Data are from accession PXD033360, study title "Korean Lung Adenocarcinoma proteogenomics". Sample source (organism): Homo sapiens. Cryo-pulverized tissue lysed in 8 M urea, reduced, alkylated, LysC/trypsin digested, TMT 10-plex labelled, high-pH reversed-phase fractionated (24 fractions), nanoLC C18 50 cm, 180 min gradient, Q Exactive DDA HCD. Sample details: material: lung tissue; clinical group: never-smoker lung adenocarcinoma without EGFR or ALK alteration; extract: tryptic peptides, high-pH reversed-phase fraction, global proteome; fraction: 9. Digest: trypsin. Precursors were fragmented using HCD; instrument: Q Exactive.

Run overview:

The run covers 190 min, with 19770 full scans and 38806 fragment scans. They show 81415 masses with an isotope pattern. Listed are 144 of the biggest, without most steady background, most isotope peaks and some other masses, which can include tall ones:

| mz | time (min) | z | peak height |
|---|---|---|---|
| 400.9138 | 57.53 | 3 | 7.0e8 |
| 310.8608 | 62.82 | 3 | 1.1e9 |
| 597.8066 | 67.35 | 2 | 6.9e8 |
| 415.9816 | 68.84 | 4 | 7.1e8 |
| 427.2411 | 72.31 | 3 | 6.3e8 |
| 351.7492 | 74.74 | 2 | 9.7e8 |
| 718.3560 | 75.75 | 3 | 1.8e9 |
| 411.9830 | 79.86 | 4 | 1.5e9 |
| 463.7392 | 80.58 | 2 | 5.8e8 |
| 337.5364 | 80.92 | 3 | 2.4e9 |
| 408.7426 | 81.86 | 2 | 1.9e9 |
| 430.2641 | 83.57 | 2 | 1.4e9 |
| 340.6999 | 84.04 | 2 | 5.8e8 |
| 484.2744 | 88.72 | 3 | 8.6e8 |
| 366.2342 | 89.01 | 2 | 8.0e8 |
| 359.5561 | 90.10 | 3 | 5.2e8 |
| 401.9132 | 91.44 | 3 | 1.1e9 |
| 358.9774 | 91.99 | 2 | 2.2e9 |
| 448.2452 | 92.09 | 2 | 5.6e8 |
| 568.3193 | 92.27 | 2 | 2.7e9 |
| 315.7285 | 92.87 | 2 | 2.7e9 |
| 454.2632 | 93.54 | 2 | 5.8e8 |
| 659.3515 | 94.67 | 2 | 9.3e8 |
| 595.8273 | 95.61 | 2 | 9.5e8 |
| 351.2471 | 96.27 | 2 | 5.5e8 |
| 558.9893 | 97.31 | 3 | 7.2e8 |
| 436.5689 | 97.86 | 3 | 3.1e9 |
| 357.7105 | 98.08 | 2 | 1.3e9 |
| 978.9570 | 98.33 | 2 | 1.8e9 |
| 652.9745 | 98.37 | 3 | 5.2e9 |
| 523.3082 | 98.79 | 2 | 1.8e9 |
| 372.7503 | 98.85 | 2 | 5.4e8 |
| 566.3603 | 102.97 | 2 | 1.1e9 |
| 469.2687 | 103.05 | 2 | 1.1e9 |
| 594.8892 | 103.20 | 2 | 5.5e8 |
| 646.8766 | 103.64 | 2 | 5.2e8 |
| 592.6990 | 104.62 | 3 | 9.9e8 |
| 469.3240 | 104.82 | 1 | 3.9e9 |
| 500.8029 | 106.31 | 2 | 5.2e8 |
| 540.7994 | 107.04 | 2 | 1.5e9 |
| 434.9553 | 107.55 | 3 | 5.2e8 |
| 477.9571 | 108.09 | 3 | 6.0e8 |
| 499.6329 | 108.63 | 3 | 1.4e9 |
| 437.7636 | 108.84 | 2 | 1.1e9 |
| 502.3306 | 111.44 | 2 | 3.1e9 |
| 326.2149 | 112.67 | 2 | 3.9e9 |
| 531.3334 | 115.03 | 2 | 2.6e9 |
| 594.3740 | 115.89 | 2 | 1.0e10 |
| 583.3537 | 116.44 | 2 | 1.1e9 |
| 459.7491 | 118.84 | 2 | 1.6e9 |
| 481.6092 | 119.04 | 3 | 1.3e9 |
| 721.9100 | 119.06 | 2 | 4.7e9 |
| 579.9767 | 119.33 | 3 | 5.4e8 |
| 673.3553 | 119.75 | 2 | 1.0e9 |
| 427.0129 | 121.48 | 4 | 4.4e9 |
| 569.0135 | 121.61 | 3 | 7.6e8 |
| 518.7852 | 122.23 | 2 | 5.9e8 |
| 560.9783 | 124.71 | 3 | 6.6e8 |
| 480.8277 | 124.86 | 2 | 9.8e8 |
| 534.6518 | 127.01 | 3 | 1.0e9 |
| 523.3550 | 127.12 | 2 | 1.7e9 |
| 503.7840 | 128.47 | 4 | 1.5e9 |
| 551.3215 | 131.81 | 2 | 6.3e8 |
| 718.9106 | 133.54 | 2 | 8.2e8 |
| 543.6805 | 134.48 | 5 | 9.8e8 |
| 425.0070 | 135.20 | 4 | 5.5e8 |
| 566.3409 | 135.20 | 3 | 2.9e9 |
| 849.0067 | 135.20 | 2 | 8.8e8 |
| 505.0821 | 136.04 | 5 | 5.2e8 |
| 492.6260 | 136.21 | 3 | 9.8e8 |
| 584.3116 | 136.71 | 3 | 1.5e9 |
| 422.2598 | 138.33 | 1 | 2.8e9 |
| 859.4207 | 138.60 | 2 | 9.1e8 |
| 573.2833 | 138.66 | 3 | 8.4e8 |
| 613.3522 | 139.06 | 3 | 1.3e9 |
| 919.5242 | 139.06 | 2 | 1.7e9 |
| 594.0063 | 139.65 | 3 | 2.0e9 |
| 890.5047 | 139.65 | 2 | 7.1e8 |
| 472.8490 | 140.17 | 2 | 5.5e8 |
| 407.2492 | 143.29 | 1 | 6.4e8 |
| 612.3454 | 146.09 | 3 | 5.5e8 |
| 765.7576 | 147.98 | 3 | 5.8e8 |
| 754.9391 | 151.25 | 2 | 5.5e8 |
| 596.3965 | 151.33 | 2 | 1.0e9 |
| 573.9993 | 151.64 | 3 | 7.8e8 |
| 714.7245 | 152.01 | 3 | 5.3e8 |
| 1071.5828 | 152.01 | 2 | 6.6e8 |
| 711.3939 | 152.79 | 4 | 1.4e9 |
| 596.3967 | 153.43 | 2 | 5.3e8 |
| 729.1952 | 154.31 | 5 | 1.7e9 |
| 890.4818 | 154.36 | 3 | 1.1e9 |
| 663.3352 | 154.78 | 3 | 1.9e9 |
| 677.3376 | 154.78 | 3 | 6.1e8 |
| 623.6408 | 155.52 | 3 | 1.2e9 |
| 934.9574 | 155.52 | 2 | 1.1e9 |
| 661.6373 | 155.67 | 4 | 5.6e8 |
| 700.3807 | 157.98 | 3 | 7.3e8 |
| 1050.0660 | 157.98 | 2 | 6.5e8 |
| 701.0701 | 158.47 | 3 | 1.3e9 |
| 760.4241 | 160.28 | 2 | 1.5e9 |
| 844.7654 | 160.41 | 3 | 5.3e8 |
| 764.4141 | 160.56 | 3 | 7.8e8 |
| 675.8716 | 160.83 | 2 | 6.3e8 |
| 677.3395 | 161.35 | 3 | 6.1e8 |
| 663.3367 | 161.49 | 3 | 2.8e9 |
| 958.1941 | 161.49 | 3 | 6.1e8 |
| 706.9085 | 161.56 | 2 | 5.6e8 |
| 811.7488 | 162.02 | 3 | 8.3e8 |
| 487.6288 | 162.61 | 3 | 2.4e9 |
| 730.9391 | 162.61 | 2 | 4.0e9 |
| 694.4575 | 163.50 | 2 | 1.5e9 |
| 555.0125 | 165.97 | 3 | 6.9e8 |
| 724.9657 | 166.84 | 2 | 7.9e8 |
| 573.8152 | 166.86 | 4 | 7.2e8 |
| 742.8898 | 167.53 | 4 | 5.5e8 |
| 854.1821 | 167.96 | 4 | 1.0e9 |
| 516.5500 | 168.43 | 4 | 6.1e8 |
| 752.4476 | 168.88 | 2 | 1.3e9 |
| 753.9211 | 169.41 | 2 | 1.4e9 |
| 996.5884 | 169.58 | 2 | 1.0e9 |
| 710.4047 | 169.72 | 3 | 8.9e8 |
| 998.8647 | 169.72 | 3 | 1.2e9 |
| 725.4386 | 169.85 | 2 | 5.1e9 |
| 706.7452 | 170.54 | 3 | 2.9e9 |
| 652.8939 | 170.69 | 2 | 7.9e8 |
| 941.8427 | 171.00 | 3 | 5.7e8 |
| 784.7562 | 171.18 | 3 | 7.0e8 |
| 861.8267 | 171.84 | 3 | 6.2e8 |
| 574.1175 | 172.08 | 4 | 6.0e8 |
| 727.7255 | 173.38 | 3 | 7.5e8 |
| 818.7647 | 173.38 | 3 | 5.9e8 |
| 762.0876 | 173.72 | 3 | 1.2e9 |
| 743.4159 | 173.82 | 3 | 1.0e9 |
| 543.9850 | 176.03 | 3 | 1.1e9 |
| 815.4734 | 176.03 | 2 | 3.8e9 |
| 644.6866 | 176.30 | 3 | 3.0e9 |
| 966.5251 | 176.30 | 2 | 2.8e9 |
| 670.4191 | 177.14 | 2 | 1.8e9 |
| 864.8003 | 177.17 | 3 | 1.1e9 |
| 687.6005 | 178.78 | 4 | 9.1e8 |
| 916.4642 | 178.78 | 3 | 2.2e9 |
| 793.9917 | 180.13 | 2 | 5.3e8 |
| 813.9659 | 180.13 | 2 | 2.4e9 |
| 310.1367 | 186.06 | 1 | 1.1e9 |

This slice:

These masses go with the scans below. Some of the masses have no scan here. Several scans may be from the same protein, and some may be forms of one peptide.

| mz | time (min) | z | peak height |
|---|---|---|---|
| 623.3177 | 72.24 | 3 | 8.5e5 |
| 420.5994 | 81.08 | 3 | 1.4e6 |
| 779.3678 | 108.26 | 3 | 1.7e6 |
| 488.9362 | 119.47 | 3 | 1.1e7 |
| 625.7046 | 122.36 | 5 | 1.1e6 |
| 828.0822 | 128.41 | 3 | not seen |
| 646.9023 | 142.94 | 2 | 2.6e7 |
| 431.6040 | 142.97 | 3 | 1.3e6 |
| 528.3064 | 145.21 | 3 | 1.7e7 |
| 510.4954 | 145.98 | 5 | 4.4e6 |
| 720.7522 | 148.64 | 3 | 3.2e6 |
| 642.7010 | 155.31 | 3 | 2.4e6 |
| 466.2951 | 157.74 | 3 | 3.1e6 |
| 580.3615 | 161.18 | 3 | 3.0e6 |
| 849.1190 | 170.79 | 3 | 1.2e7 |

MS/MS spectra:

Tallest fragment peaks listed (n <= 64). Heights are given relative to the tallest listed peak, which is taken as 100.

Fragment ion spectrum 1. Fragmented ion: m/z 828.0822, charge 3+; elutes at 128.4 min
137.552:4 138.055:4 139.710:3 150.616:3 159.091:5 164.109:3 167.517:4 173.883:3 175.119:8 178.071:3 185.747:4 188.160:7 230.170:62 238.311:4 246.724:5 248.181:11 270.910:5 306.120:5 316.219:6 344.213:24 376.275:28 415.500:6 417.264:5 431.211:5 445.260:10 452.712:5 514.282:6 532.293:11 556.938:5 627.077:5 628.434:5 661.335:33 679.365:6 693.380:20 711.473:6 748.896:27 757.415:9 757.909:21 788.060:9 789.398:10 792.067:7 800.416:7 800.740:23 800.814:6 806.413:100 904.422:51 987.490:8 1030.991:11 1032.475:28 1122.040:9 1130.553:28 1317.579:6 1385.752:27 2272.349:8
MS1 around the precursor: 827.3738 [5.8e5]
Fragment assignments: y1 376.275 | b1 344.213 | b2 445.260 | b3 532.293 | b4 661.335 | b5 789.398 | b6 904.422 | b7 1032.475 | b10 1317.579 | y3-17 628.434 | y10-64 1385.752 | b3-18 514.282 | a1 316.219 | a2 417.264 | precursor-64(3+) 806.413 | immonium W 159.091 | intact tag 230.170
Call: (tmt)-NTSEQDQPMGGWEM(ox)IRK(tmt) isolated at M+1 (confidence 70%) or (tmt)-NTSEQDQPM(ox)GGWEMIRK(tmt) isolated at M+1 (confidence 20%) or (tmt)-NTSEQDQPMGGW(ox)EMIRK(tmt) isolated at M+1 (confidence 5%)
From: Lamin-B1 (LMNB1, P20700)

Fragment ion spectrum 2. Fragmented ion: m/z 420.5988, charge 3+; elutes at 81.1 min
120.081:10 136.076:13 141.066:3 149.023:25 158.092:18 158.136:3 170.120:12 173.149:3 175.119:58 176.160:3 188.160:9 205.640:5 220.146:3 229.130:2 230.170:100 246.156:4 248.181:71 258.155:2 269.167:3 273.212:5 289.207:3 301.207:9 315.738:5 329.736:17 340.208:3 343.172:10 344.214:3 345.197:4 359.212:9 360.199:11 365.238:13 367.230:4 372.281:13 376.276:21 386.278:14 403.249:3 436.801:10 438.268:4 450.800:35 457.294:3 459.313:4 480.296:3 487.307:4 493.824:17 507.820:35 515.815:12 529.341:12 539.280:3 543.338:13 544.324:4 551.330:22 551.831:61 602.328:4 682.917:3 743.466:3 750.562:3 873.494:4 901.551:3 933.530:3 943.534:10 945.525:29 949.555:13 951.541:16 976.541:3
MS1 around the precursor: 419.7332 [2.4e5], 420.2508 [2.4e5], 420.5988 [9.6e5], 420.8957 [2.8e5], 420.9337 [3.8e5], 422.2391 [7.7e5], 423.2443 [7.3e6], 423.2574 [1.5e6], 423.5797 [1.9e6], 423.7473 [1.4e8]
Fragment assignments: y1 175.119 | y2 246.156 | y3 360.199 | y5 602.328 | y6(2+) 480.296 | b1 301.207 | b2(2+) 329.736 | b3(2+) 386.278 | b4(2+) 450.800 | b5(2+) 507.820 | b6(2+) 543.338 | y1-17 158.092 | y2-17 229.130 | y3-17 343.172 | a1 273.212 | intact tag 230.170
Call: (tmt)-AK(tmt)LENAR (confidence 90%)
From: Lamin-B1 (LMNB1, P20700) (or a close relative)

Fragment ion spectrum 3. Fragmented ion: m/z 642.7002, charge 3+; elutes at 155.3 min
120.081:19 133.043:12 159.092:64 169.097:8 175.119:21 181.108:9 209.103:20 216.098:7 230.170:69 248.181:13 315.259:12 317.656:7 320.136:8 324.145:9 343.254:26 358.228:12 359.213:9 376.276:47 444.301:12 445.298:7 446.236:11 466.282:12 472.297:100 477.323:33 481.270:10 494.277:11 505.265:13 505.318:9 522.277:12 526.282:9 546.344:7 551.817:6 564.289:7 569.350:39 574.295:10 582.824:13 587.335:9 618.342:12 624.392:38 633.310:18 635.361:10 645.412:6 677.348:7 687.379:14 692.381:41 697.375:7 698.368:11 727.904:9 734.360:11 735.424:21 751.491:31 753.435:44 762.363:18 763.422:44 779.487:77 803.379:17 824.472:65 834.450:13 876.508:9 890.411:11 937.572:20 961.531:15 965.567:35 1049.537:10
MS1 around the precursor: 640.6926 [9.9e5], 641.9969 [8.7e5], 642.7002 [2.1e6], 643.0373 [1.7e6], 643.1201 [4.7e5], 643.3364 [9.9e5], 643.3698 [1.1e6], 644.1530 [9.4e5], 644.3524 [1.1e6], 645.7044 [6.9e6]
Fragment assignments: y1 376.276 | y2 477.323 | y3 624.392 | y4 753.435 | y5 824.472 | y6 961.531 | y6(2+) 481.270 | y10(2+) 727.904 | b1 343.254 | b2 472.297 | b3 569.350 | b5 779.487 | b6 965.567 | b7(2+) 551.817 | b8(2+) 587.335 | y4-18 735.424 | a1 315.259 | a2 444.301 | a5 751.491 | a6 937.572 | int HA-28 181.108 | int HA 209.103 | int WH 324.145 | int PPLW 494.277 | int PLWHAE 734.360 | immonium F 120.081 | immonium W 159.092 | intact tag 230.170
Call: (tmt)-LEPPLWHAEFTK(tmt) (confidence 99%)
From: GRIP and coiled-coil domain-containing protein 2 (GCC2, Q8IWJ2)
Likely interfering peptide: (tmt)-QM(ox)EQISQFLQAAER (3+, m/z 642.00): y1 175.119 | y4 446.236 | b2 505.265 | y5 574.295 | y6 687.379 | b4 762.363 | y7 834.450 | y9 1049.537

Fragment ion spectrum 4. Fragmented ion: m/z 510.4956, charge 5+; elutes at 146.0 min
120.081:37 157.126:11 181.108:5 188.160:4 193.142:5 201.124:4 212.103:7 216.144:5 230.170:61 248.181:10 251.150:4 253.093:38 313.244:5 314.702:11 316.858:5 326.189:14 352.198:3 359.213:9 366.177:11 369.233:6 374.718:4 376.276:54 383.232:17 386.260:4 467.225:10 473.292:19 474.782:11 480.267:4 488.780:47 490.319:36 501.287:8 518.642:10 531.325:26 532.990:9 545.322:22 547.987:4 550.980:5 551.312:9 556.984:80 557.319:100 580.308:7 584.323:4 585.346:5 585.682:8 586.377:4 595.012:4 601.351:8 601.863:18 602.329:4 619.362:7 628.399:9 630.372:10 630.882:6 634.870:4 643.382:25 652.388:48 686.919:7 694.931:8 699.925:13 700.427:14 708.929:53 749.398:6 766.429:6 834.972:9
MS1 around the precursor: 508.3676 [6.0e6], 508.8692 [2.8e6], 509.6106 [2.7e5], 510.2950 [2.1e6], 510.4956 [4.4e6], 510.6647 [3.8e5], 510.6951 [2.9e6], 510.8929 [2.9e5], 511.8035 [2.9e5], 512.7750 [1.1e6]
Fragment assignments: y1 376.276 | y2 490.319 | y3 619.362 | y4 766.429 | b1 359.213 | b3 628.399 | b3(2+) 314.702 | b4(2+) 383.232 | b6(2+) 488.780 | b6(3+) 326.189 | b7(2+) 545.322 | b8(2+) 601.863 | b9(2+) 652.388 | b10(2+) 708.929 | b11(3+) 518.642 | b12(2+) 834.972 | b12(3+) 556.984 | y2-17 473.292 | y3-18 601.351 | y3-17 602.329 | y4-17 749.398 | b4-17(2+) 374.718 | b6-17(2+) 480.267 | b9-18(2+) 643.382 | b10-18(2+) 699.925 | int PN 212.103 | int LH 251.150 | int HD 253.093 | int TLH 352.198 | int LHD 366.177 | int TLHD 467.225 | immonium F 120.081 | intact tag 230.170 | b12(3+) 13C 557.319 | b10-18(2+) 13C 700.427
Call: (tmt)-EIRHPNIITLHDIFENK(tmt) isolated at M+1 (confidence 99%)
From: Death-associated protein kinase 3 (DAPK3, O43293)

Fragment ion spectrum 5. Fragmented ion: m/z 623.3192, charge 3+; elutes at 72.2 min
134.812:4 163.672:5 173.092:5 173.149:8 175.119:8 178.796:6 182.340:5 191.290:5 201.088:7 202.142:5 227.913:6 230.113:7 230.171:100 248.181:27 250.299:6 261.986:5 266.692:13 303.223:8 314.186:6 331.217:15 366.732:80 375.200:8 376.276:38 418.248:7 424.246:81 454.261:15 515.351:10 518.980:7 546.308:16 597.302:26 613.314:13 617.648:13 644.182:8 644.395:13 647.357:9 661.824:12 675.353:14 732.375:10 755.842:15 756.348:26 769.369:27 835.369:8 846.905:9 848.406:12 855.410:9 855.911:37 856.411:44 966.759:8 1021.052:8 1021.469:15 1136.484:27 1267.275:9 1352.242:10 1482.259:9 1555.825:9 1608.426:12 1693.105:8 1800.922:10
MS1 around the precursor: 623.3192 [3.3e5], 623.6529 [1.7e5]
Fragment assignments: y1 376.276 | y2(2+) 266.692 | y4(2+) 366.732 | y5(2+) 424.246 | y9(2+) 597.302 | y10(2+) 661.824 | y12(2+) 769.369 | b1 331.217 | b2 418.248 | b3 546.308 | b4 675.353 | b5 732.375 | b8 1021.469 | b9 1136.484 | y2-17 515.351 | y3-17 644.395 | a1 303.223 | a4 647.357 | precursor-17(3+) 617.648 | int AE-28 173.092 | int AE 201.088 | intact tag 230.171
Call: (tmt)-TSQEGSSDDAERK(tmt) (confidence 99%)
From: Transcriptional regulator ATRX (ATRX, P46100)

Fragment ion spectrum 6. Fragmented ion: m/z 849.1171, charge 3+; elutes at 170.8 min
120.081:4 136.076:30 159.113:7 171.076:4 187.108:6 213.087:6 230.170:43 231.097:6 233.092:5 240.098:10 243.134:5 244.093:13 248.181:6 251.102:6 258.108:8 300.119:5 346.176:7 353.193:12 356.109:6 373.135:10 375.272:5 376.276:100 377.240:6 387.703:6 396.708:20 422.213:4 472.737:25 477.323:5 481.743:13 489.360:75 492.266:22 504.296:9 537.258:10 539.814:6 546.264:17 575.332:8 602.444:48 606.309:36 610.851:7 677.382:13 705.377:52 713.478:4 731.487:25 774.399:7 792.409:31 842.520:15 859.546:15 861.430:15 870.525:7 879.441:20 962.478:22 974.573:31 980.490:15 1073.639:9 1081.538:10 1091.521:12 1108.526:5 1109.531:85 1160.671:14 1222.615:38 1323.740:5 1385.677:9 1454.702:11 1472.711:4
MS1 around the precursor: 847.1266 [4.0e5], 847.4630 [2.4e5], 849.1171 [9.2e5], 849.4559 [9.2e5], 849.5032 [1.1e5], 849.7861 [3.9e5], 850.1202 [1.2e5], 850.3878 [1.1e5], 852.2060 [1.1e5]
Fragment assignments: y1 376.276 | y2 489.360 | y3 602.444 | y4 731.487 | y5 859.546 | y6 974.573 | y7 1073.639 | y8 1160.671 | y9 1323.740 | b1 377.240 | b2 492.266 | b3 606.309 | b4 705.377 | b5 792.409 | b6 879.441 | b7 980.490 | b8 1109.531 | b9 1222.615 | b10 1385.677 | b11 1472.711 | y4-18 713.478 | y5-17 842.520 | b5-18 774.399 | b6-18 861.430 | b7-18 962.478 | b8-18 1091.521 | b11-18 1454.702 | a4 677.382 | a8 1081.538 | int VS-28 159.113 | int VS 187.108 | int TE-18 213.087 | int TE 231.097 | int YS-18 233.092 | int QE-18 240.098 | int EL 243.134 | int DQ 244.093 | int YS 251.102 | int QE 258.108 | int DQE 373.135 | immonium F 120.081 | immonium Y 136.076 | intact tag 230.170
Call: (tmt)-FDNVSSTELYSVDQELLK(tmt) (confidence 99%)
From: La-related protein 1 (LARP1, Q6PKG0)

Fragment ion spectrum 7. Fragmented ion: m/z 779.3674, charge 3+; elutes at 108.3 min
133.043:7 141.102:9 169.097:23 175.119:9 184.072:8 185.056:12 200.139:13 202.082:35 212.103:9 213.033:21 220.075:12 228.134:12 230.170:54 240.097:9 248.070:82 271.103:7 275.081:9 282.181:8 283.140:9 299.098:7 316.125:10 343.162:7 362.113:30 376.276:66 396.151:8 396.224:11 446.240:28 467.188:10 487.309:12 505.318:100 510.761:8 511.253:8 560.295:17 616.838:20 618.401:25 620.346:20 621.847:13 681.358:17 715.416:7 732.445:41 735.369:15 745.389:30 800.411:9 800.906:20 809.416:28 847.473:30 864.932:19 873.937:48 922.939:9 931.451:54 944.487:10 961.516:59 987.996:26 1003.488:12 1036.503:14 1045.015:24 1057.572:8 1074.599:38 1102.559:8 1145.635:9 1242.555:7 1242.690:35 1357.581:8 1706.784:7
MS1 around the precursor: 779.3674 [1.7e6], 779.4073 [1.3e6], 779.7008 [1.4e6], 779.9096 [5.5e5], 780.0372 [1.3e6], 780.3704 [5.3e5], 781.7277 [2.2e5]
Fragment assignments: y1 376.276 | y2 505.318 | y3 620.346 | y4 735.369 | y5(2+) 446.240 | y6(2+) 510.761 | y7(2+) 560.295 | y8(2+) 616.838 | y9(2+) 681.358 | y10(2+) 745.389 | y11(2+) 809.416 | y12(2+) 873.937 | y13(2+) 931.451 | y14(2+) 987.996 | y15(2+) 1045.015 | b2 248.070 | b3 362.113 | y2-18 487.309 | y6-17 1003.488 | y7-17 1102.559 | y11-18(2+) 800.411 | y11-17(2+) 800.906 | y12-18(2+) 864.932 | y13-17(2+) 922.939 | y15-17(2+) 1036.503 | a2 220.075 | int NL-28 200.139 | int NL 228.134 | int C(cam)N 275.081 | int NLD 343.162 | immonium C(cam) 133.043 | intact tag 230.170
Call: SC(cam)NLDEQQELVERDDEK(tmt) (confidence 99%)
From: Receptor-type tyrosine-protein phosphatase C (PTPRC, P08575)

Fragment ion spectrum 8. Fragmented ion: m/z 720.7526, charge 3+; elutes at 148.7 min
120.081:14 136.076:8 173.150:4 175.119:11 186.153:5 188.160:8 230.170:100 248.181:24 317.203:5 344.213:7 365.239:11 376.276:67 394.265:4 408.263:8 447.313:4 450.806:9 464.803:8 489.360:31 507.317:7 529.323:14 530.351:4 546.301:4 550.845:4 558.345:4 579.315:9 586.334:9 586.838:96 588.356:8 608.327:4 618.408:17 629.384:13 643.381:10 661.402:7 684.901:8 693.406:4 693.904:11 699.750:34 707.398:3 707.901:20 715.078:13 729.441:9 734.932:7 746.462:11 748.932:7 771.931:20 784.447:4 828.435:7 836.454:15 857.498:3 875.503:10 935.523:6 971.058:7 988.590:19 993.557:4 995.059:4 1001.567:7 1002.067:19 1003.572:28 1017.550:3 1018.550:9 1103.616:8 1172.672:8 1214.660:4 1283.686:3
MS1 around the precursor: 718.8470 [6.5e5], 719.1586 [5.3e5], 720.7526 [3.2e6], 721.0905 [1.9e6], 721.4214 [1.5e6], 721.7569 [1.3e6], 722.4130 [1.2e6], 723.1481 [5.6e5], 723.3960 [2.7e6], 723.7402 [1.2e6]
Fragment assignments: y1 376.276 | y2 489.360 | y3 618.408 | y4 746.462 | y5 875.503 | y6 988.590 | y7 1103.616 | b1 344.213 | b3(2+) 408.263 | b4(2+) 464.803 | b5(2+) 529.323 | b6 1172.672 | b6(2+) 586.838 | b7(2+) 643.381 | b8(2+) 707.901 | b9(2+) 771.931 | b10(2+) 836.454 | y4-17 729.441 | y5-18 857.498 | y8-18 1214.660 | precursor-17(3+) 715.078 | intact tag 230.170
Call: (tmt)-NNK(tmt)IEDLEQEIK(tmt) (confidence 99%)
From: GRIP and coiled-coil domain-containing protein 2 (GCC2, Q8IWJ2)

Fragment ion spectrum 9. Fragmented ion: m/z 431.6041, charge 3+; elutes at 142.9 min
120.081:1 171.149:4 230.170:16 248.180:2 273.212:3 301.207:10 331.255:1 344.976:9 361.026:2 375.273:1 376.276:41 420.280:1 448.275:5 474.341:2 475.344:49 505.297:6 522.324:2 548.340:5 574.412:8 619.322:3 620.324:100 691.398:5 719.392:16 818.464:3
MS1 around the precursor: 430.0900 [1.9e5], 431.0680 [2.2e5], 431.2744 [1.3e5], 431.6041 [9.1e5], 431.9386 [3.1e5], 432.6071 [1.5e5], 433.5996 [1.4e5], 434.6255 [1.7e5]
Fragment assignments: y1 376.276 | y2 475.344 | y3 574.412 | b1 301.207 | b2 448.275 | b3 505.297 | b4 620.324 | b5 719.392 | b6 818.464 | a1 273.212 | a2 420.280 | a5 691.398 | immonium F 120.081 | intact tag 230.170
Call: (tmt)-AFGDVVVK(tmt) (confidence 99%)
From: Receptor-type tyrosine-protein phosphatase C (PTPRC, P08575)

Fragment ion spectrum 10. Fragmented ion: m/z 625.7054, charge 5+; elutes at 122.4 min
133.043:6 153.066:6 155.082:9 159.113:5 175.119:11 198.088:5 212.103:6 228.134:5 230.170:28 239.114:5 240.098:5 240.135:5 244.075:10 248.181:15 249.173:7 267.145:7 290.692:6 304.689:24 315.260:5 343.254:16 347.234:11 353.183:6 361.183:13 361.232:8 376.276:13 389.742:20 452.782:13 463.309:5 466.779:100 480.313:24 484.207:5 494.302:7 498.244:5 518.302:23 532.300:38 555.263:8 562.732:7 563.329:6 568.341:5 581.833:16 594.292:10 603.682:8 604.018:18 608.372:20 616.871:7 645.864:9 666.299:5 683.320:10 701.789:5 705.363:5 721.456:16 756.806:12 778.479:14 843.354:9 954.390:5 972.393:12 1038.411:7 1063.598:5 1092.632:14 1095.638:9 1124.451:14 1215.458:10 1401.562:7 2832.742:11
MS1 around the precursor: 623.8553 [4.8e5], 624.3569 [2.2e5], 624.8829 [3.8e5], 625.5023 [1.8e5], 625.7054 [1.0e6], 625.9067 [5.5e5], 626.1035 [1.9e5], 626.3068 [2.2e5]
Fragment assignments: y1 175.119 | y3 361.183 | y4 498.244 | y5 555.263 | y6 683.320 | y7 843.354 | y8 972.393 | b1 343.254 | b2 480.313 | b3 608.372 | b3(2+) 304.689 | b4 721.456 | b4(2+) 361.232 | b5 778.479 | b5(2+) 389.742 | b7(2+) 466.779 | b8 1063.598 | b8(2+) 532.300 | b9(2+) 581.833 | b10(2+) 645.864 | y6-17 666.299 | y8-18 954.390 | y10-64 1215.458 | y12-64 1401.562 | a1 315.260 | int GP 155.082 | int GPG 212.103 | int VQ 228.134 | immonium C(cam) 133.043 | intact tag 230.170
Call: (tmt)-IHQIGPGMVQQIQSVC(cam)M(ox)EC(cam)QGHGER (confidence 90%)
From: DnaJ homolog subfamily A member 1 (DNAJA1, P31689)

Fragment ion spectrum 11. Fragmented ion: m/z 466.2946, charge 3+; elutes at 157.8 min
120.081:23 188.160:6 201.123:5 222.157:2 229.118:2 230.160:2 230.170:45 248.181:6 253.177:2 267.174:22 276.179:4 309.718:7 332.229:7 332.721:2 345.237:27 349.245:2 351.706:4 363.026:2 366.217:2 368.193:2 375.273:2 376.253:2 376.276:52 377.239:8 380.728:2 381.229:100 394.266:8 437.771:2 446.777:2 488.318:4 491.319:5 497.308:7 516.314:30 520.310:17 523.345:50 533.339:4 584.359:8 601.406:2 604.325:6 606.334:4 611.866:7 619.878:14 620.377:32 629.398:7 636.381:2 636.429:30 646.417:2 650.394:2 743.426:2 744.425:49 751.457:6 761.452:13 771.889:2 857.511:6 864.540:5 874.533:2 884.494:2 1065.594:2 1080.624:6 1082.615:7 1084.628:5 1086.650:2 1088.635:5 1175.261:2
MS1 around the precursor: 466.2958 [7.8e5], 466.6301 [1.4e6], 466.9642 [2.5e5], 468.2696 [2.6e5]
Fragment assignments: y1 376.276 | y2 523.345 | y3 636.429 | y4 751.457 | y5 864.540 | b1 377.239 | b2 533.339 | b2(2+) 267.174 | b4 761.452 | b4(2+) 381.229 | b5 874.533 | b5(2+) 437.771 | b2-17 516.314 | b3-17 629.398 | b4-17 744.425 | b5-17 857.511 | a1 349.245 | int LD-28 201.123 | int LD 229.118 | immonium F 120.081 | intact tag 230.170
Call: (tmt)-FRLDIFK(tmt) (confidence 99%)
From: La-related protein 1 (LARP1, Q6PKG0)

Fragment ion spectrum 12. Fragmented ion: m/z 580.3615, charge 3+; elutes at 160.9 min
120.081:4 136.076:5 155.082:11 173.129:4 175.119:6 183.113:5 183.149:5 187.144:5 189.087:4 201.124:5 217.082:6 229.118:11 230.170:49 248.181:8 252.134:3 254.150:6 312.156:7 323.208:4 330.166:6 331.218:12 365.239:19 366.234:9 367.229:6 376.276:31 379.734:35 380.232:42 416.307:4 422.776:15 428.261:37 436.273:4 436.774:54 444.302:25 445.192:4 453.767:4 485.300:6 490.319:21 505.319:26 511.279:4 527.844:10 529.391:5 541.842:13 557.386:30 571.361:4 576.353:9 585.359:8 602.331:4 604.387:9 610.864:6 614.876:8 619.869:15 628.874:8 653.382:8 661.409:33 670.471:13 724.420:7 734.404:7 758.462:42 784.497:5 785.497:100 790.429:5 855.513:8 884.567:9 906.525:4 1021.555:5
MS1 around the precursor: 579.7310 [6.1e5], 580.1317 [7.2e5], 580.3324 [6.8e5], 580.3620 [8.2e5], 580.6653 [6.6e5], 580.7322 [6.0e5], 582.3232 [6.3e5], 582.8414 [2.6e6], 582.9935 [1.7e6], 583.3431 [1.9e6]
Fragment assignments: y1 376.276 | y2 505.319 | y3 604.387 | y4 661.409 | y5 758.462 | y5(2+) 379.734 | y6 855.513 | y6(2+) 428.261 | b1 331.218 | b2 444.302 | b3 557.386 | b4 670.471 | b5 785.497 | b6 884.567 | a2 416.307 | a3 529.391 | int PG 155.082 | int LD-28 201.124 | int LD 229.118 | int PPG 252.134 | int PGV 254.150 | int DVP 312.156 | intact tag 230.170
Call: (tmt)-TLILDVPPGVEK(tmt) (confidence 99%)
From: Receptor-type tyrosine-protein phosphatase C (PTPRC, P08575)

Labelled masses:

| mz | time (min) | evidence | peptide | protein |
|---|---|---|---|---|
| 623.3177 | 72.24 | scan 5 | (tmt)-TSQEGSSDDAERK(tmt) | ATRX |
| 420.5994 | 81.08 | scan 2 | (tmt)-AK(tmt)LENAR | LMNB1 (or a close relative) |
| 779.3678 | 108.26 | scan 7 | SC(cam)NLDEQQELVERDDEK(tmt) | PTPRC |
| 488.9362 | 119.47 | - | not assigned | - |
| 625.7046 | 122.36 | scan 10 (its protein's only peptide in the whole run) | (tmt)-IHQIGPGMVQQIQSVC(cam)M(ox)EC(cam)QGHGER | DNAJA1 (rests on one peptide) |
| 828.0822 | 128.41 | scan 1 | (tmt)-NTSEQDQPMGGWEM(ox)IRK(tmt) isolated at M+1 (site uncertain) | LMNB1 |
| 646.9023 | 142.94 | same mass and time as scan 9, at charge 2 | (tmt)-AFGDVVVK(tmt) | PTPRC |
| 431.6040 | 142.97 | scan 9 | (tmt)-AFGDVVVK(tmt) | PTPRC |
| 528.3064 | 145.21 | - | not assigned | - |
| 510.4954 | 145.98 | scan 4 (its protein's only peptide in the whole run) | (tmt)-EIRHPNIITLHDIFENK(tmt) isolated at M+1 | DAPK3 (rests on one peptide) |
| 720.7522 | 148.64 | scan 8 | (tmt)-NNK(tmt)IEDLEQEIK(tmt) | GCC2 |
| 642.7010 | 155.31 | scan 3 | (tmt)-LEPPLWHAEFTK(tmt) | GCC2 |
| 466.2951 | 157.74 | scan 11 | (tmt)-FRLDIFK(tmt) | LARP1 |
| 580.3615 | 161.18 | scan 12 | (tmt)-TLILDVPPGVEK(tmt) | PTPRC |
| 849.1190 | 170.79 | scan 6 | (tmt)-FDNVSSTELYSVDQELLK(tmt) | LARP1 |

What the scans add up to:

- Scans 1 and 2: 2 peptides of Lamin-B1 (LMNB1, P20700). These scans cover residues 270-276 and 458-474 of its 586 residues. 1 of the peptides could also come from a close relative.
- Scans 3 and 8: 2 peptides of GRIP and coiled-coil domain-containing protein 2 (GCC2, Q8IWJ2). These scans cover residues 1180-1191 and 1547-1558 of its 1684 residues.
- Scans 6 and 11: 2 peptides of La-related protein 1 (LARP1, Q6PKG0). These scans cover residues 387-404 and 966-972 of its 1096 residues.
- Scans 7, 9 and 12: 3 peptides of Receptor-type tyrosine-protein phosphatase C (PTPRC, P08575). These scans cover residues 294-305, 609-625 and 775-782 of its 1306 residues.